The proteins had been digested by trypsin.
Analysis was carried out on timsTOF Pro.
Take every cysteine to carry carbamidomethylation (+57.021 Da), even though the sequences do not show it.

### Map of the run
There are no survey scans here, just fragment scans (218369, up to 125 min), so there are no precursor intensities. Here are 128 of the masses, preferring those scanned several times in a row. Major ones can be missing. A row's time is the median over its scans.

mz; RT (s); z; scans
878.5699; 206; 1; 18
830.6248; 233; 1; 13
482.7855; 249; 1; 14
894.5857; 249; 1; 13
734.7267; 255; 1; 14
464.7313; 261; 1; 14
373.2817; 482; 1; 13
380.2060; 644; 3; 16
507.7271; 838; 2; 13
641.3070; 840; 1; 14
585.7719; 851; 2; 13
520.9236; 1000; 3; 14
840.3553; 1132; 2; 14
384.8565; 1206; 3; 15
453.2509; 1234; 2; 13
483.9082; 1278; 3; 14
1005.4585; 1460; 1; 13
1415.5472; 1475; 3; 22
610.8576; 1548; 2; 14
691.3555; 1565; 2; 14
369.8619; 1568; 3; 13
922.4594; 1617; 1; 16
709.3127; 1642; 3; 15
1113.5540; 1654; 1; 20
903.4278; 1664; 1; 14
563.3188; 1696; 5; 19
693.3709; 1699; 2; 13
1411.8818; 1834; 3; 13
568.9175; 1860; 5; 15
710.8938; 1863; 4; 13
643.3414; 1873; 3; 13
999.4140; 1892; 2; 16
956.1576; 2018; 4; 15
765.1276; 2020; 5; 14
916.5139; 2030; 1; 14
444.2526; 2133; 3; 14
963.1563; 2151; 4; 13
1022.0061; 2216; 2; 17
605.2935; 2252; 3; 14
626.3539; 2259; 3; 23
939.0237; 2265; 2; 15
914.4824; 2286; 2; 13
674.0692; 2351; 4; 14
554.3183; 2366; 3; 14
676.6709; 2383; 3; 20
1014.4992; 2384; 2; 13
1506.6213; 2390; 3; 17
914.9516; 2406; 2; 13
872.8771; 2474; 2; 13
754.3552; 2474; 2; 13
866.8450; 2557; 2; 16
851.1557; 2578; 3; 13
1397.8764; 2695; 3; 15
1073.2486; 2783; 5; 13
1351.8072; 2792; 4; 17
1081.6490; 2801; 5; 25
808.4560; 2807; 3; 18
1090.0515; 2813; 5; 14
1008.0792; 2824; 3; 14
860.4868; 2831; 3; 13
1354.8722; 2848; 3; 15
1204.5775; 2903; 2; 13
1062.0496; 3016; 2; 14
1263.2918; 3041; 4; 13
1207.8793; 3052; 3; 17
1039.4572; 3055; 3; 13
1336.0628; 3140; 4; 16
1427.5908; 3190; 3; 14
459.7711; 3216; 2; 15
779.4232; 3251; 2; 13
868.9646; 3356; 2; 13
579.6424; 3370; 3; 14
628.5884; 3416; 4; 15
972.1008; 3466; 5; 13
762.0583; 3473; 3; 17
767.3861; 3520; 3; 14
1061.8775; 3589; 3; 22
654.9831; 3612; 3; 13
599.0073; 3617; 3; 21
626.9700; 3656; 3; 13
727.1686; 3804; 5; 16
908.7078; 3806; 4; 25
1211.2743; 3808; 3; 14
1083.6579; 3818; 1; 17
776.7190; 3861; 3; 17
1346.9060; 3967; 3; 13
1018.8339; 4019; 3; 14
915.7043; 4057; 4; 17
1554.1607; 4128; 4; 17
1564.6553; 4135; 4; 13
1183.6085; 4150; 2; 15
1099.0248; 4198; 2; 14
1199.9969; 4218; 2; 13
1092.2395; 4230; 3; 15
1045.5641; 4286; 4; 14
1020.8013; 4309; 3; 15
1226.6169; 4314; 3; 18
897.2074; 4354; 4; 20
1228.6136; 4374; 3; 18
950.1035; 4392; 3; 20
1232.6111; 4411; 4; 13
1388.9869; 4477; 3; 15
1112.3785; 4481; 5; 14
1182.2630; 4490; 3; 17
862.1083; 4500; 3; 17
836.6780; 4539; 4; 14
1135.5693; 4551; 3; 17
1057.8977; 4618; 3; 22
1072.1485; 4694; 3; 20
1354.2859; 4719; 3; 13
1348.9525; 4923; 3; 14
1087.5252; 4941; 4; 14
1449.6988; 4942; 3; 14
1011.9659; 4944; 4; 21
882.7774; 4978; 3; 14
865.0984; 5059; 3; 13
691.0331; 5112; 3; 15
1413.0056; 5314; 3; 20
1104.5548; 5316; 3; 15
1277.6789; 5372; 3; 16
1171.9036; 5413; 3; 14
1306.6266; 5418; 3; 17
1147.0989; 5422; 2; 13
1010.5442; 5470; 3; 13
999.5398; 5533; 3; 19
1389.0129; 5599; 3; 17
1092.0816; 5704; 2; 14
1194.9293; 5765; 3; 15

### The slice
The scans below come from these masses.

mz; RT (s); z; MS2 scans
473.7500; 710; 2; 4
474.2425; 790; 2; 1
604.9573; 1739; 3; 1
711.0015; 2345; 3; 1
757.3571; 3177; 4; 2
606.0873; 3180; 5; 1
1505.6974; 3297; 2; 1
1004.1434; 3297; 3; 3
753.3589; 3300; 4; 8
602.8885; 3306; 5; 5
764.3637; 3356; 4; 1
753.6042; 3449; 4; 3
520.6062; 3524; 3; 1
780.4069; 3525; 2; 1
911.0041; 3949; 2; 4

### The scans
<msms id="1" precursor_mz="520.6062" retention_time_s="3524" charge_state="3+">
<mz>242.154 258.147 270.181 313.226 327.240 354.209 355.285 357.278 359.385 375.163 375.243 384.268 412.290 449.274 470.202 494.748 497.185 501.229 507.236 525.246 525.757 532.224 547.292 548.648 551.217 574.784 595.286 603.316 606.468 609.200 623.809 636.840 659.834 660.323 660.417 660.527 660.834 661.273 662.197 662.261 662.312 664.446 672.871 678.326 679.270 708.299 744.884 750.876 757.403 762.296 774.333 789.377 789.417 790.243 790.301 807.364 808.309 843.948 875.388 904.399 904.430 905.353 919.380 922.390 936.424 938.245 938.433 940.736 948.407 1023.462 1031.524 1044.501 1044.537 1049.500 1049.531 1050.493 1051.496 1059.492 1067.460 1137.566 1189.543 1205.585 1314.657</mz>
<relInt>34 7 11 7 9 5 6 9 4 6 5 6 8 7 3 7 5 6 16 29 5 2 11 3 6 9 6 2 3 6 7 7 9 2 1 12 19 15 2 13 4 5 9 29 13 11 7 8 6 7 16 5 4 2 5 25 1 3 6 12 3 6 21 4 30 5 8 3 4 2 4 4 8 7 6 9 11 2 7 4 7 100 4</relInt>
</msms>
Possible peptides:
1. AGLLGVLEEMRDEK [confident, 99%]
Assignments: 1205.585 y(10), 242.154 b(3), 936.424 y(7), 678.326 y(5), 525.246 y(8) 2+, 807.364 y(6), 919.380 y(7)-NH3, 270.181 int LGV, 547.292 y(4), 574.784 y(9) 2+, 659.834 y(11) 2+, 258.147 y(2)-H2O, 744.884 y(13) 2+, 1049.500 y(8), 660.323 y(5)-H2O

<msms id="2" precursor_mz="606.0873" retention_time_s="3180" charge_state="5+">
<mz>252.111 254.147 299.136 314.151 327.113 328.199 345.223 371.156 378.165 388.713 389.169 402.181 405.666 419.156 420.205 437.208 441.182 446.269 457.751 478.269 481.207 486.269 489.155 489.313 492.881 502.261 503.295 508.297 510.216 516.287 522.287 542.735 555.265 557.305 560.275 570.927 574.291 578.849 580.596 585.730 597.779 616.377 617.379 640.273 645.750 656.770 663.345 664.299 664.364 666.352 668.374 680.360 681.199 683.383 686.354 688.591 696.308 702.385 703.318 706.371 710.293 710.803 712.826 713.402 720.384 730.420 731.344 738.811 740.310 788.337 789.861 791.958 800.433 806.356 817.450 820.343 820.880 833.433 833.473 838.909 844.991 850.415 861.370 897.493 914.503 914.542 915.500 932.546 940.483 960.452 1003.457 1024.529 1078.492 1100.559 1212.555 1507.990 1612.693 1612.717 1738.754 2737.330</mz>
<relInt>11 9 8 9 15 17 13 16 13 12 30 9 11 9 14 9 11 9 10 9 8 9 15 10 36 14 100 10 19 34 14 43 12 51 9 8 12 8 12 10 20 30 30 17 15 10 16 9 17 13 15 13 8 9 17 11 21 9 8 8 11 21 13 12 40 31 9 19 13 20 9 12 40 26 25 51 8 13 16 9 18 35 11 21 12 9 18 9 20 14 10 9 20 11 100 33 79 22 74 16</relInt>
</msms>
Possible peptides:
1. HNHGFM[Oxidation]WNEHLGYVLTCPSNLGTGLR [confident, 98%]
Assignments: 503.295 y(5), 1738.754 b(14), 820.343 b(13) 2+, 800.433 y(8)-NH3, 492.881 b(12) 3+, 730.420 y(7), 389.169 b(3), 616.377 y(6), 817.450 y(8), 897.493 y(9)-NH3, 738.811 b(12) 2+, 328.199 y(3)-NH3, 371.156 b(3)-H2O, 345.223 y(3), 914.503 y(9), 713.402 y(7)-NH3, 861.370 b(14)-NH3 2+, 252.111 b(2), 710.293 b(11) 2+, 457.751 y(9) 2+, 486.269 y(5)-NH3, 446.269 y(4), 299.136 int PSN

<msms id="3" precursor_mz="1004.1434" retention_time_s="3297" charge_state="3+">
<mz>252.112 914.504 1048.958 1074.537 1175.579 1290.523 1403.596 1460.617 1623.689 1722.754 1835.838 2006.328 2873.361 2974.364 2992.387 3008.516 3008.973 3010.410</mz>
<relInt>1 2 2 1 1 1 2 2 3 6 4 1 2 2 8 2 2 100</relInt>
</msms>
Compared with scan 2, this peptide measures about 15.99 Da lighter. The peaks in common include that scan's b(2) and y(9). Moved by the same mass: scan 2's b(14) to 1722.754.
Possible peptides:
1. HNHGFMWNEHLGYVLTCPSNLGTGLR [fairly confident, 90%]
Assignments: 3010.410 parent, 1722.754 b(14), 1835.838 b(15), 1623.689 b(13), 914.504 y(9), 1403.596 b(11), 1048.958 b(17) 2+, 1460.617 b(12), 2873.361 y(25), 1290.523 b(10), 252.112 b(2), 1074.537 y(10), 1175.579 y(11)

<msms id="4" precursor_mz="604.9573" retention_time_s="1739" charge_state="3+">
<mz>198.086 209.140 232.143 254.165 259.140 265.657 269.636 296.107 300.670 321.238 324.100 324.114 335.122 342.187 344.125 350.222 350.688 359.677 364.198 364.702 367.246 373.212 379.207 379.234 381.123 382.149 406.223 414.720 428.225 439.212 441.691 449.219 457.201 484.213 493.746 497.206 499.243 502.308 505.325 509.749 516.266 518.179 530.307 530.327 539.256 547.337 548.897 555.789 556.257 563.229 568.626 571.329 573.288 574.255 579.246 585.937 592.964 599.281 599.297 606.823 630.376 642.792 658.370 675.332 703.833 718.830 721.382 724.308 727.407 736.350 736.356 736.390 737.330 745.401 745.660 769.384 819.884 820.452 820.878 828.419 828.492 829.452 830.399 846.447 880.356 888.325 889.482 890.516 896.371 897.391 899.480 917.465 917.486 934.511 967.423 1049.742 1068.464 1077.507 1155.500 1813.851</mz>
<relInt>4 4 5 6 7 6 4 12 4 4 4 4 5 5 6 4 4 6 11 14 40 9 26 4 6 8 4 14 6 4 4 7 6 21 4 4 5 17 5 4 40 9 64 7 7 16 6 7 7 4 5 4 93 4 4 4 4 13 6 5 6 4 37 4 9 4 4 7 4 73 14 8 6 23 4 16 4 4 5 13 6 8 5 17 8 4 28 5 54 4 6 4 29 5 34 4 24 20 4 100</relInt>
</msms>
Possible peptides:
1. RPIYQSTACYGHFGR [confident, 99%]
Assignments: 573.288 y(5), 736.350 y(6), 530.307 b(4), 896.371 y(7), 367.246 b(3), 516.266 y(4), 658.370 b(5), 967.423 y(8), 917.486 b(8), 889.482 a(8), 379.207 y(3), 1068.464 y(9), 745.401 b(6), 484.213 y(8) 2+, 1077.507 b(9), 846.447 b(7), 414.720 b(7)-H2O 2+, 599.281 parent-NH3 3+, 296.107 int CY-CO, 364.198 b(6)-H2O 2+, 518.179 int CYGH, 556.257 y(5)-NH3, 539.256 b(9) 2+, 254.165 b(2), 630.376 a(5), 381.123 int CYG, 899.480 b(8)-H2O, 265.657 b(4) 2+, 232.143 y(2), 499.243 y(4)-NH3, 819.884 b(14) 2+, 350.222 b(3)-NH3, 324.100 int CY, 1155.500 y(10)

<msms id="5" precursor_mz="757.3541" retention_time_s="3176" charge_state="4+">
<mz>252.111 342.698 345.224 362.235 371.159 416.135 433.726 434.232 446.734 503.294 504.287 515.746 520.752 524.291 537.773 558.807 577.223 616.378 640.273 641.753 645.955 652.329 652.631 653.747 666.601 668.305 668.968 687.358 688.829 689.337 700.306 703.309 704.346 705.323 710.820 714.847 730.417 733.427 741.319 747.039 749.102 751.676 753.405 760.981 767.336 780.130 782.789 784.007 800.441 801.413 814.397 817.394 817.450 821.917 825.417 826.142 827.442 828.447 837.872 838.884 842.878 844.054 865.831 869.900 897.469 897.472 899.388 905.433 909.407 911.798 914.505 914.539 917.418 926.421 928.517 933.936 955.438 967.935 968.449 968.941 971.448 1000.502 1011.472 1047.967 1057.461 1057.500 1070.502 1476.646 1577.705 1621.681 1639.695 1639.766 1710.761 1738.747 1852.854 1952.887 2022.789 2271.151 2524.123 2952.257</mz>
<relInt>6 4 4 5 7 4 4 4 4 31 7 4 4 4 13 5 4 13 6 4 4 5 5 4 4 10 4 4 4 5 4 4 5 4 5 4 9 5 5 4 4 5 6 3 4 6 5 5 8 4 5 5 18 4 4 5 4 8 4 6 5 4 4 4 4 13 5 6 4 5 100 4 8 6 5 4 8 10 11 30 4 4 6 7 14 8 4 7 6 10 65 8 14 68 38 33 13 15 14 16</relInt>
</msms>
The same neutral mass as scan 2, in a different charge state and at about the same time. The peaks in common include that scan's b(2), b(14), y(3), y(5), y(6), y(7), y(8) and y(9).
Possible peptides:
1. HNHGFM[Oxidation]WNEHLGYVLTCPSNLGTGLR [fairly confident, 90%]
Assignments: 914.505 y(9), 1738.747 b(14), 1639.695 b(13), 1952.887 b(16), 503.294 y(5), 817.450 y(8), 2524.123 b(21), 1710.761 a(14), 616.378 y(6), 537.773 y(10) 2+, 897.472 y(9)-NH3, 967.935 b(16)-H2O 2+, 1621.681 b(13)-H2O, 730.417 y(7), 917.418 b(15)-H2O 2+, 1057.500 y(10)-NH3, 1047.967 b(17)-H2O 2+, 371.159 b(3)-H2O, 252.111 b(2), 926.421 b(15) 2+, 345.224 y(3)

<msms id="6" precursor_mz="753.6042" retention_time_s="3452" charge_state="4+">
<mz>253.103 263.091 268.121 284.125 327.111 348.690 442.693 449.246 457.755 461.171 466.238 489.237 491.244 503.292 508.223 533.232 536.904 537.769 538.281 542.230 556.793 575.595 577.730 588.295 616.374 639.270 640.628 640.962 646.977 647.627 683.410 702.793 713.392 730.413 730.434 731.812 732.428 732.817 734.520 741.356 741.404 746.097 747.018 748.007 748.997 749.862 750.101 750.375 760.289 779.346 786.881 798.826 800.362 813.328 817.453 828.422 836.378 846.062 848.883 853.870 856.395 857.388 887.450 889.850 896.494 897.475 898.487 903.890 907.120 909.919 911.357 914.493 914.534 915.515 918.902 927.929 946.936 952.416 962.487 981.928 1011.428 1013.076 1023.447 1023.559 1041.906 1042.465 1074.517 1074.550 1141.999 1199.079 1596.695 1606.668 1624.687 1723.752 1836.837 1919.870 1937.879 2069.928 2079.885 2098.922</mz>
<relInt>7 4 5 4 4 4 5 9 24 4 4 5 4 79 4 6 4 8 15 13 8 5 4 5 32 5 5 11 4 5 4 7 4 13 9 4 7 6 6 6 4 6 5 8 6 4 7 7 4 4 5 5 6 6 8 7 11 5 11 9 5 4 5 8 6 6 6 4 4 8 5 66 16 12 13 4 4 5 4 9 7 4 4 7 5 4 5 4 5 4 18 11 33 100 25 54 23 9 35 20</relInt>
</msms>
Relative to scan 3, the neutral mass is about 0.98 Da heavier. The peaks in common include scan 3's y(9) and y(10). Shifted by that mass: scan 3's b(13) to 1624.687, b(14) to 1723.752, b(15) to 1836.837.
Possible peptides:
1. HN[Deamidated]HGFMWNEHLGYVLTCPSNLGTGLR [leaning, 70%]
2. HNHGFMWN[Deamidated]EHLGYVLTCPSNLGTGLR [doubtful, 10%]
3. something else [doubtful, 20%]
Assignments (top candidate): 1723.752 b(14), 503.292 y(5), 914.493 y(9), 1919.870 b(16)-H2O, 2079.885 b(17)-H2O, 1624.687 b(13), 616.374 y(6), 1836.837 b(15), 457.755 y(9) 2+, 1937.879 b(16), 542.230 b(13) 3+, 918.902 b(15) 2+, 730.413 y(7), 1606.668 b(13)-H2O, 853.870 b(14)-NH3 2+, 449.246 y(9)-NH3 2+, 909.919 b(15)-H2O 2+, 537.769 y(10) 2+, 817.453 y(8), 702.793 b(11) 2+, 898.487 y(9)-NH3 13C, 897.475 y(9)-NH3, 896.494 y(9)-H2O, 588.295 y(11) 2+, 911.357 b(7), 1074.550 y(10), 713.392 y(7)-NH3, 577.730 b(9) 2+

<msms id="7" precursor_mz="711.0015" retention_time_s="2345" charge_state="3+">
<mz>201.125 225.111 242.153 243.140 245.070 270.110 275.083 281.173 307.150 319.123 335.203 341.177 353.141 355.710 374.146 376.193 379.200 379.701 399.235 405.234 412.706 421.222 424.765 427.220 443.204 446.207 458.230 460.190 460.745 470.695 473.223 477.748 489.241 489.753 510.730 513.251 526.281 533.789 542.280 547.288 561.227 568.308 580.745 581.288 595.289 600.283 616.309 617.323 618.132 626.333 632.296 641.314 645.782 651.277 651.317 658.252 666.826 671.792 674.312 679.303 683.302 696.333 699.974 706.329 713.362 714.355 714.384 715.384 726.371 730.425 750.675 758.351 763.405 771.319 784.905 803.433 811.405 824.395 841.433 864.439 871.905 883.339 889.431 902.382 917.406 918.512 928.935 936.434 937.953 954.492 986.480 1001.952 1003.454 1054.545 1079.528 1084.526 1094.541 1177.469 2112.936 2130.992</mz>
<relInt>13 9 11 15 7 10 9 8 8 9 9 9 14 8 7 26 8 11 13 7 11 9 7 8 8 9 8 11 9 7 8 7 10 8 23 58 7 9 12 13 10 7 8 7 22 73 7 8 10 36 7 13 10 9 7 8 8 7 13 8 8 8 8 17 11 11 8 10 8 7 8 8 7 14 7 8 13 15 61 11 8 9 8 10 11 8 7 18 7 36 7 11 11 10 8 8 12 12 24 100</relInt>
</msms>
Possible peptides:
1. KMEGDLNEMEIQLSHSNR [confident, 99%]
Assignments: 2130.992 parent, 600.283 y(5), 841.433 y(7), 513.251 y(4), 376.193 y(3), 936.434 y(16) 2+, 824.395 y(7)-NH3, 771.319 b(7)-NH3, 674.312 b(6), 542.280 y(9) 2+, 1177.469 b(10), 917.406 b(8), 412.706 y(7)-NH3 2+, 1001.952 y(17) 2+, 713.362 y(6), 561.227 b(5), 645.782 b(11) 2+, 446.207 b(4), 421.222 y(7) 2+, 871.905 y(15) 2+, 580.745 b(10)-NH3 2+, 696.333 y(6)-NH3

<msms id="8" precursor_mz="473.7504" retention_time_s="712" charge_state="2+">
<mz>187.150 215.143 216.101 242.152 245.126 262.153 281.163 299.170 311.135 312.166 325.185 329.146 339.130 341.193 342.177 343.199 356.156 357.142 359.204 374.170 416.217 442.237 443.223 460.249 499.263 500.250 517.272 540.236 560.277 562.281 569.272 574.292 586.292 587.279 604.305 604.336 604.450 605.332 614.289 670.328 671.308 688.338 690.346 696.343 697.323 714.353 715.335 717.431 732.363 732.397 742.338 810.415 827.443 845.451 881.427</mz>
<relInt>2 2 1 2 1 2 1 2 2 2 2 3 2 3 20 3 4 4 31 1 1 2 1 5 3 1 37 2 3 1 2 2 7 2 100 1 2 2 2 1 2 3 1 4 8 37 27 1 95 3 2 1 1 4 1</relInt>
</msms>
Possible peptides:
1. TLQSGTPSR [confident, 99%]
Assignments: 604.305 y(6), 732.363 y(7), 517.272 y(5), 714.353 y(7)-H2O, 359.204 y(3), 715.335 y(7)-NH3, 342.177 y(3)-NH3, 586.292 y(6)-H2O, 460.249 y(4), 845.451 y(8), 499.263 y(5)-H2O, 343.199 b(3), 341.193 y(3)-H2O, 215.143 b(2), 587.279 y(6)-NH3, 242.152 int LQ, 262.153 y(2), 442.237 y(4)-H2O, 325.185 b(3)-H2O, 443.223 y(4)-NH3, 245.126 y(2)-NH3, 827.443 y(8)-H2O, 500.250 y(5)-NH3, 374.170 int QSGT

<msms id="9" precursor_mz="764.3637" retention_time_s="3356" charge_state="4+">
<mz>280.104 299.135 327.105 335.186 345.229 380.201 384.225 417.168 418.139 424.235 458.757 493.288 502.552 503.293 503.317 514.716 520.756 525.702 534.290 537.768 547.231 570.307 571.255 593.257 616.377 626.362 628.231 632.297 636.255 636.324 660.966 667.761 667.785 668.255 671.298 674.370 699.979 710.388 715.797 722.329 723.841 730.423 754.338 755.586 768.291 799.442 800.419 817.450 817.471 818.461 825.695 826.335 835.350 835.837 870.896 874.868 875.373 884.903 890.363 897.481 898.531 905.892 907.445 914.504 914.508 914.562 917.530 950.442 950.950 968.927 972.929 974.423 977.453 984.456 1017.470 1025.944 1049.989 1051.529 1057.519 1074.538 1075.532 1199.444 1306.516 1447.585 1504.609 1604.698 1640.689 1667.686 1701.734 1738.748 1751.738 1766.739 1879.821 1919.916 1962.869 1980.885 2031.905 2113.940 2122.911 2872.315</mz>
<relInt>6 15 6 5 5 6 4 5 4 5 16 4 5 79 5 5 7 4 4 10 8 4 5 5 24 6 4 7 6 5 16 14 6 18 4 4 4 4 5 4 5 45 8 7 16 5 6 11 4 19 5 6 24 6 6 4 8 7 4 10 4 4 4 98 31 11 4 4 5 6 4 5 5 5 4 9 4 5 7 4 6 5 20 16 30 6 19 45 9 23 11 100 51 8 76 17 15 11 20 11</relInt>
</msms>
Compared with scan 2, this peptide measures about 28.03 Da heavier. The peaks in common include scan 2's y(3), y(5), y(6), y(7), y(8) and y(9).
Possible peptides:
1. [Formyl]-HNHGFM[Oxidation]WNEHLGYVLTCPSNLGTGLR [fairly confident, 85%]
2. something else [doubtful, 15%]
Assignments: 1766.739 b(14), 914.504 y(9), 503.293 y(5), 1962.869 b(16)-H2O, 1879.821 b(15), 730.423 y(7), 1667.686 b(13), 1504.609 b(12), 616.377 y(6), 1738.748 a(14), 2122.911 b(17)-H2O, 1980.885 b(16), 660.966 b(16) 3+, 1447.585 b(11), 768.291 b(6), 299.135 int PSN, 667.761 b(10) 2+, 2872.315 y(25)-NH3, 817.450 y(8), 897.481 y(9)-NH3, 537.768 y(10) 2+, 875.373 b(14)-NH3 2+, 1057.519 y(10)-NH3, 800.419 y(8)-NH3, 280.104 b(2), 417.168 b(3), 715.797 b(11)-NH3 2+, 799.442 y(8)-H2O, 345.229 y(3), 636.324 y(12)-NH3 2+, 874.868 b(14)-H2O 2+, 525.702 b(8)-H2O 2+, 1074.538 y(10)

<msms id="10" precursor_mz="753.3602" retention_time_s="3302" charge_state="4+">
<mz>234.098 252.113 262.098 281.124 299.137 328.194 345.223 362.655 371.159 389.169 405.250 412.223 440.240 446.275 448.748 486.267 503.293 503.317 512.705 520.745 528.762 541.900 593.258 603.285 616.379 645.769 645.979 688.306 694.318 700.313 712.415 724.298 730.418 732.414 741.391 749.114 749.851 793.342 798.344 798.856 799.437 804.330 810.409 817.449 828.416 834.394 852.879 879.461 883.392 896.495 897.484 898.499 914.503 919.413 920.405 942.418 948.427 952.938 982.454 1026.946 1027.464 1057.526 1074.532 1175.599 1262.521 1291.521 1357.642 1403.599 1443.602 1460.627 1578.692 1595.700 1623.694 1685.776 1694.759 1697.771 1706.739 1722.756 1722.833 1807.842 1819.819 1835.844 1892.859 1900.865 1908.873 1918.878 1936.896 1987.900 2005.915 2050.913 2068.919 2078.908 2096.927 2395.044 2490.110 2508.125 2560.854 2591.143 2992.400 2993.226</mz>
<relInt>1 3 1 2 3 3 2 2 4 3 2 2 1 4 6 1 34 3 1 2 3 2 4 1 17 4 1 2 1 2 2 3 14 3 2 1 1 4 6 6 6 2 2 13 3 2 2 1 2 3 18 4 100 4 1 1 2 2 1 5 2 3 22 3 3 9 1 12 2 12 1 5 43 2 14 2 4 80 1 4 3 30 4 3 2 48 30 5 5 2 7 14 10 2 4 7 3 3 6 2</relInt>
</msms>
Same neutral mass as scan 3, at another charge and at about the same time. The peaks in common include that scan's b(11), b(12), b(13), b(14), b(15), y(9), y(10) and y(11).
Possible peptides:
1. HNHGFMWNEHLGYVLTCPSNLGTGLR [confident, 99%]
Assignments: 914.503 y(9), 1722.756 b(14), 1918.878 b(16)-H2O, 1623.694 b(13), 503.293 y(5), 1936.896 b(16), 1835.844 b(15), 1074.532 y(10), 897.484 y(9)-NH3, 616.379 y(6), 2078.908 b(17)-H2O, 730.418 y(7), 1694.759 a(14), 817.449 y(8), 1403.599 b(11), 1460.627 b(12), 2096.927 b(17), 2508.125 b(21), 2068.919 a(17), 799.437 y(8)-H2O, 448.748 y(9)-H2O 2+, 1595.700 a(13), 371.159 b(3)-H2O, 593.258 b(5), 1807.842 a(15), 446.275 y(4), 2490.110 b(21)-H2O, 645.769 b(10) 2+, 389.169 b(3), 896.495 y(9)-H2O, 252.113 b(2), 724.298 b(6), 1175.599 y(11), 1057.526 y(10)-NH3, 299.137 int PSN, 528.762 y(10)-H2O 2+, 328.194 y(3)-NH3, 541.900 b(13) 3+, 712.415 y(7)-H2O, 281.124 int PSN-H2O, 1443.602 b(12)-NH3, 345.223 y(3), 362.655 b(6) 2+, 852.879 b(14)-H2O 2+, 2395.044 b(20), 749.114 parent-NH3 4+, 234.098 b(2)-H2O, 486.267 y(5)-NH3, 512.705 b(8) 2+

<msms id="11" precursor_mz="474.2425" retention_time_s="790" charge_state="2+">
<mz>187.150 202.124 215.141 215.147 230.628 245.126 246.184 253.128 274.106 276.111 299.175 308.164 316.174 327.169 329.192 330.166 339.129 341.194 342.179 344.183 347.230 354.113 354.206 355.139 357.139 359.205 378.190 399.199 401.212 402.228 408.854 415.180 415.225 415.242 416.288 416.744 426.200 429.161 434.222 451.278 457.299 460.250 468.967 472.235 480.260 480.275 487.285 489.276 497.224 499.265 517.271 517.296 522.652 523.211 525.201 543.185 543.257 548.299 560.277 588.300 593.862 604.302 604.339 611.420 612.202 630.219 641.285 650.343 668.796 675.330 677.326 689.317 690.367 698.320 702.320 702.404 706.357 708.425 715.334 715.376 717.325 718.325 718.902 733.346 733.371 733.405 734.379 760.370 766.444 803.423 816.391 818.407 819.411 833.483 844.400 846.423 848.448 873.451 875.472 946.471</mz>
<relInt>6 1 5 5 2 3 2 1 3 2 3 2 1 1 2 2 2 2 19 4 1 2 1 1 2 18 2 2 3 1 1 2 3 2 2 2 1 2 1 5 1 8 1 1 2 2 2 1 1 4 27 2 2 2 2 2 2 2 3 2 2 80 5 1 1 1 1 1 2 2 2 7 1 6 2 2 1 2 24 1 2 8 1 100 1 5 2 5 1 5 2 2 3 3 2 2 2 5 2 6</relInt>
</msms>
Against scan 8, the neutral mass is about 0.98 Da heavier. Shared peaks include that scan's b(2), y(3), y(4), y(5) and y(6). Shifted by that mass: scan 8's b(3) to 344.183, y(7) to 733.346, y(8) to 846.423.
Possible peptides:
1. TLQ[Deamidated]SGTPSR [confident, 99%]
Assignments: 733.346 y(7), 604.302 y(6), 517.271 y(5), 715.334 y(7)-H2O, 342.179 y(3)-NH3, 359.205 y(3), 460.250 y(4), 215.141 b(2), 499.265 y(5)-H2O, 344.183 b(3), 245.126 y(2)-NH3, 341.194 y(3)-H2O, 330.166 int LQ[Deamidated]S, 230.628 y(4) 2+, 846.423 y(8)

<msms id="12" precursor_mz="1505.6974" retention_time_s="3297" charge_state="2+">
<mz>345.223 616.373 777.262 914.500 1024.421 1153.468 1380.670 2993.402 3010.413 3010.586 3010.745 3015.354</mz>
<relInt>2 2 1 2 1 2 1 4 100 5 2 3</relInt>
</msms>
Same neutral mass as scan 10, at another charge and at about the same time. Recurring here: scan 10's y(3), y(6) and y(9).
Possible peptides:
1. HNHGFMWNEHLGYVLTCPSNLGTGLR [tentative, 50%]
2. HNHGFM[Oxidation]WNEHLGFVLTCPSNLGTGLR [doubtful, 10%]
3. something else [tentative, 40%]
Assignments (top candidate): 3010.413 parent, 345.223 y(3), 616.373 y(6), 1153.468 b(9), 914.500 y(9), 1024.421 b(8)

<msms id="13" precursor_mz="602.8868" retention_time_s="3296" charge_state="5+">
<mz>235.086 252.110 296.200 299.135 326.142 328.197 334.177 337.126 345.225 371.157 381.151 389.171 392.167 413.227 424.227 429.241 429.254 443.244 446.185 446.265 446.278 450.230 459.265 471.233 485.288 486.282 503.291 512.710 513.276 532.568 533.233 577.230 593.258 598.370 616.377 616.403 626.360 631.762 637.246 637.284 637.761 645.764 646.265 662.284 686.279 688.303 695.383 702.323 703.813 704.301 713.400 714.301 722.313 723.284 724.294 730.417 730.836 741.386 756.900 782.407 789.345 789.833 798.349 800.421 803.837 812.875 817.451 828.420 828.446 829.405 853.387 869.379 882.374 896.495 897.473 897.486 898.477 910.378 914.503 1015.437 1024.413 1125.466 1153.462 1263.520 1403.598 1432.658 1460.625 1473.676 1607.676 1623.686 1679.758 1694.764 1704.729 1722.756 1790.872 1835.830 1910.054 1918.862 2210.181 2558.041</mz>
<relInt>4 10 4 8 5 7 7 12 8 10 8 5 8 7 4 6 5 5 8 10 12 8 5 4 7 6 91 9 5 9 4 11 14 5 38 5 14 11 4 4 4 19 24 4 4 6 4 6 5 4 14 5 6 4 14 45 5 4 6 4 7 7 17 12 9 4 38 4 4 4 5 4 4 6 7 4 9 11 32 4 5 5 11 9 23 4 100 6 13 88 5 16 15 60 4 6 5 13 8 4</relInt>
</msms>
Same neutral mass as scan 3, in a different charge state and at about the same time. Recurring here: scan 3's b(2), b(11), b(12), b(13), b(14), b(15) and y(9).
Possible peptides:
1. HNHGFMWNEHLGYVLTCPSNLGTGLR [confident, 99%]
Assignments: 1460.625 b(12), 503.291 y(5), 1623.686 b(13), 1722.756 b(14), 730.417 y(7), 817.451 y(8), 616.377 y(6), 914.503 y(9), 646.265 b(10) 2+ 13C, 1403.598 b(11), 645.764 b(10) 2+, 1694.764 a(14), 1704.729 b(14)-H2O, 724.294 b(6), 713.400 y(7)-NH3, 593.258 b(5), 1918.862 b(16)-H2O, 446.278 y(4), 800.421 y(8)-NH3, 910.378 b(7), 1153.462 b(9), 577.230 b(9) 2+, 371.157 b(3)-H2O, 252.110 b(2), 512.710 b(8) 2+, 803.837 b(13)-NH3 2+, 446.185 b(4), 345.225 y(3), 381.151 int NEH, 299.135 int PSN, 334.177 int LGY, 485.288 y(5)-H2O, 328.197 y(3)-NH3, 897.473 y(9)-NH3, 896.495 y(9)-H2O, 722.313 b(12)-NH3 2+, 429.241 y(4)-NH3, 1835.830 b(15), 1024.413 b(8), 1125.466 a(9), 389.171 b(3), 598.370 y(6)-H2O, 235.086 b(2)-NH3, 637.246 b(10)-NH3 2+, 471.233 int HLGY

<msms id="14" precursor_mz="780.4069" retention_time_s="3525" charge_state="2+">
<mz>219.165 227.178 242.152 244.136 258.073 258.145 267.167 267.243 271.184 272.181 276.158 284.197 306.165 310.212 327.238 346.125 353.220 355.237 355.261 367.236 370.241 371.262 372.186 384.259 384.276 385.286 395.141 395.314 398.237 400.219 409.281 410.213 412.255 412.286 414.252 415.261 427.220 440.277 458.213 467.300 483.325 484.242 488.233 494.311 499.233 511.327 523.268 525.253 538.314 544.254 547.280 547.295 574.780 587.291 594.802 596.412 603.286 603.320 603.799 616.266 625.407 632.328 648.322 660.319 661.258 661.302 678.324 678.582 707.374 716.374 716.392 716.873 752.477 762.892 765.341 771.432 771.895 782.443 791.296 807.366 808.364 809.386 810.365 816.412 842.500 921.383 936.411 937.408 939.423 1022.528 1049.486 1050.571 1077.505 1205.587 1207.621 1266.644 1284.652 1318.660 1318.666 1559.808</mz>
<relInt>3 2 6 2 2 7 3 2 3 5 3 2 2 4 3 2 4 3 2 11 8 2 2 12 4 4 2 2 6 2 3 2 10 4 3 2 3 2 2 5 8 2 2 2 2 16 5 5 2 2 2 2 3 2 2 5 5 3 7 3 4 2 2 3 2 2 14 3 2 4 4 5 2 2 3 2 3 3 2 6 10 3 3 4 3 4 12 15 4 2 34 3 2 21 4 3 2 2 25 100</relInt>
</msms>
Same neutral mass as scan 1, at another charge and at about the same time. Recurring here: that scan's y(4), y(5), y(6), y(7), y(8), y(8) 2+, y(9) 2+ and y(10).
Possible peptides:
1. AGLLGVLEEMRDEK [confident, 99%]
Assignments: 1559.808 parent, 1049.486 y(8), 1318.666 y(11), 1205.587 y(10), 511.327 b(6), 678.324 y(5), 384.259 a(5), 936.411 y(7), 412.255 b(5), 483.325 a(6), 258.145 y(2)-H2O, 242.152 b(3), 807.366 y(6), 603.286 y(10) 2+, 525.253 y(8) 2+, 716.873 y(12) 2+ 13C, 716.374 y(12) 2+, 660.319 y(5)-H2O, 327.238 a(4), 771.895 parent-NH3 2+, 276.158 y(2), 355.237 b(4), 1266.644 b(12)-H2O, 574.780 y(9) 2+, 1284.652 b(12), 707.374 y(12)-H2O 2+, 661.302 y(5)-NH3, 284.197 int GLL, 547.280 y(4)

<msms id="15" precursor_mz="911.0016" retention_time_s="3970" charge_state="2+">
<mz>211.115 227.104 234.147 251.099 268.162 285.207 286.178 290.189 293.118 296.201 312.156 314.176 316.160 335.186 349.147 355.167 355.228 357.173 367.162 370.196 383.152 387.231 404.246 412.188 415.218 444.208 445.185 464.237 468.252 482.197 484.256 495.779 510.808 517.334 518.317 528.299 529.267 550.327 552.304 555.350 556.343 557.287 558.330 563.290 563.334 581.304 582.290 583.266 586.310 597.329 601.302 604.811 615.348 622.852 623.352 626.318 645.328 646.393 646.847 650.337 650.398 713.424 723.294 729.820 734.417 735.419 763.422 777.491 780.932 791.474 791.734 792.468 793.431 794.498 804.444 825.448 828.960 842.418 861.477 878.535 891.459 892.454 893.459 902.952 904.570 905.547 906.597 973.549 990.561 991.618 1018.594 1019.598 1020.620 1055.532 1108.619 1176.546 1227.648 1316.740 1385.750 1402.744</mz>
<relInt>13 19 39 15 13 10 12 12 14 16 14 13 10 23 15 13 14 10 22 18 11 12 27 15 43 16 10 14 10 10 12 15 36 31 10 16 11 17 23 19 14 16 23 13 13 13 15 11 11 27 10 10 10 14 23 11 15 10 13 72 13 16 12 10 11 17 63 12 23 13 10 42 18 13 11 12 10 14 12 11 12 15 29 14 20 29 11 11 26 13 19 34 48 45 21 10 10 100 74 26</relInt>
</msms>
Possible peptides:
1. TLAELNAETTLFIVASK [fairly confident, 90%]
Assignments: 415.218 b(4), 234.147 y(2), 517.334 y(5), 404.246 y(4), 1108.619 y(10), 528.299 b(5), 842.418 b(8), 268.162 b(3)-H2O, 286.178 b(3), 387.231 y(4)-NH3, 777.491 y(7), 878.535 y(8), 646.393 y(6)-H2O

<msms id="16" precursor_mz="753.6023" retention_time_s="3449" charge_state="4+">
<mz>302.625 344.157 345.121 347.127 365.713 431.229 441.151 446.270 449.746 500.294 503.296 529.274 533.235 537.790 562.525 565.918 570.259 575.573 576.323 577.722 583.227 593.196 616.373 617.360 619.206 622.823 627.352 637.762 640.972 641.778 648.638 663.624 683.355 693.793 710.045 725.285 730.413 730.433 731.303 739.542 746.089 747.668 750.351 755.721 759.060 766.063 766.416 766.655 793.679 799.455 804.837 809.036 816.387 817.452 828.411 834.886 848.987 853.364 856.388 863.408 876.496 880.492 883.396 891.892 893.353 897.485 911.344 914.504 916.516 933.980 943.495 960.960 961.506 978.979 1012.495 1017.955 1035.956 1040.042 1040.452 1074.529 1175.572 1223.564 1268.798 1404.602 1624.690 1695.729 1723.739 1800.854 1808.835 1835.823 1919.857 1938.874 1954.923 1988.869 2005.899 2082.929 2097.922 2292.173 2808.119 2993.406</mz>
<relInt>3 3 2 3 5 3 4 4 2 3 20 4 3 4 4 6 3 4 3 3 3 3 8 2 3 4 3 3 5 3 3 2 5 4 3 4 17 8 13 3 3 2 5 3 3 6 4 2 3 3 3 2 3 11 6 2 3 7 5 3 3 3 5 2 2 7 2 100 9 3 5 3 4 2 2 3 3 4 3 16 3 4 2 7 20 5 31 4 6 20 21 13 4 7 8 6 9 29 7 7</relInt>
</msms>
Compared with scan 10, this peptide measures about 0.97 Da heavier. The peaks in common include that scan's y(4), y(5), y(6), y(7), y(8), y(9) and y(10). Shifted by that mass: that scan's b(13) to 1624.690, b(14) to 1723.739, b(17) to 2097.922.
Possible peptides:
1. HN[Deamidated]HGFMWNEHLGYVLTCPSNLGTGLR [fairly confident, 85%]
2. something else [doubtful, 15%]
Assignments: 914.504 y(9), 1723.739 b(14), 1919.857 b(16)-H2O, 503.296 y(5), 1624.690 b(13), 730.413 y(7), 1074.529 y(10), 731.303 b(12) 2+, 817.452 y(8), 2097.922 b(17), 616.373 y(6), 897.485 y(9)-NH3, 1404.602 b(11), 853.364 b(14)-H2O 2+, 365.713 y(7) 2+, 693.793 b(11)-H2O 2+, 446.270 y(4), 725.285 b(6), 1040.452 b(17)-H2O 2+, 1175.572 y(11), 577.722 b(9) 2+, 799.455 y(8)-H2O, 893.353 b(7)-H2O, 911.344 b(7), 345.121 int CPS

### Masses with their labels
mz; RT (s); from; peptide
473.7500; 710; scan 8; TLQSGTPSR
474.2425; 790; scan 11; TLQ[Deamidated]SGTPSR
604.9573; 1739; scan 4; RPIYQSTACYGHFGR
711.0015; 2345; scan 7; KMEGDLNEMEIQLSHSNR
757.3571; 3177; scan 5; HNHGFM[Oxidation]WNEHLGYVLTCPSNLGTGLR
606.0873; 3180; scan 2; HNHGFM[Oxidation]WNEHLGYVLTCPSNLGTGLR
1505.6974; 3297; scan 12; HNHGFMWNEHLGYVLTCPSNLGTGLR (uncertain)
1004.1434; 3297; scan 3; HNHGFMWNEHLGYVLTCPSNLGTGLR
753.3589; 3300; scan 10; HNHGFMWNEHLGYVLTCPSNLGTGLR
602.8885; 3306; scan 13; HNHGFMWNEHLGYVLTCPSNLGTGLR
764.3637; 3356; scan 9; [Formyl]-HNHGFM[Oxidation]WNEHLGYVLTCPSNLGTGLR
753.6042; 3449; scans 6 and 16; HN[Deamidated]HGFMWNEHLGYVLTCPSNLGTGLR
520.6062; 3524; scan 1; AGLLGVLEEMRDEK
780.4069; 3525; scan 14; AGLLGVLEEMRDEK
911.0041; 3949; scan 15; TLAELNAETTLFIVASK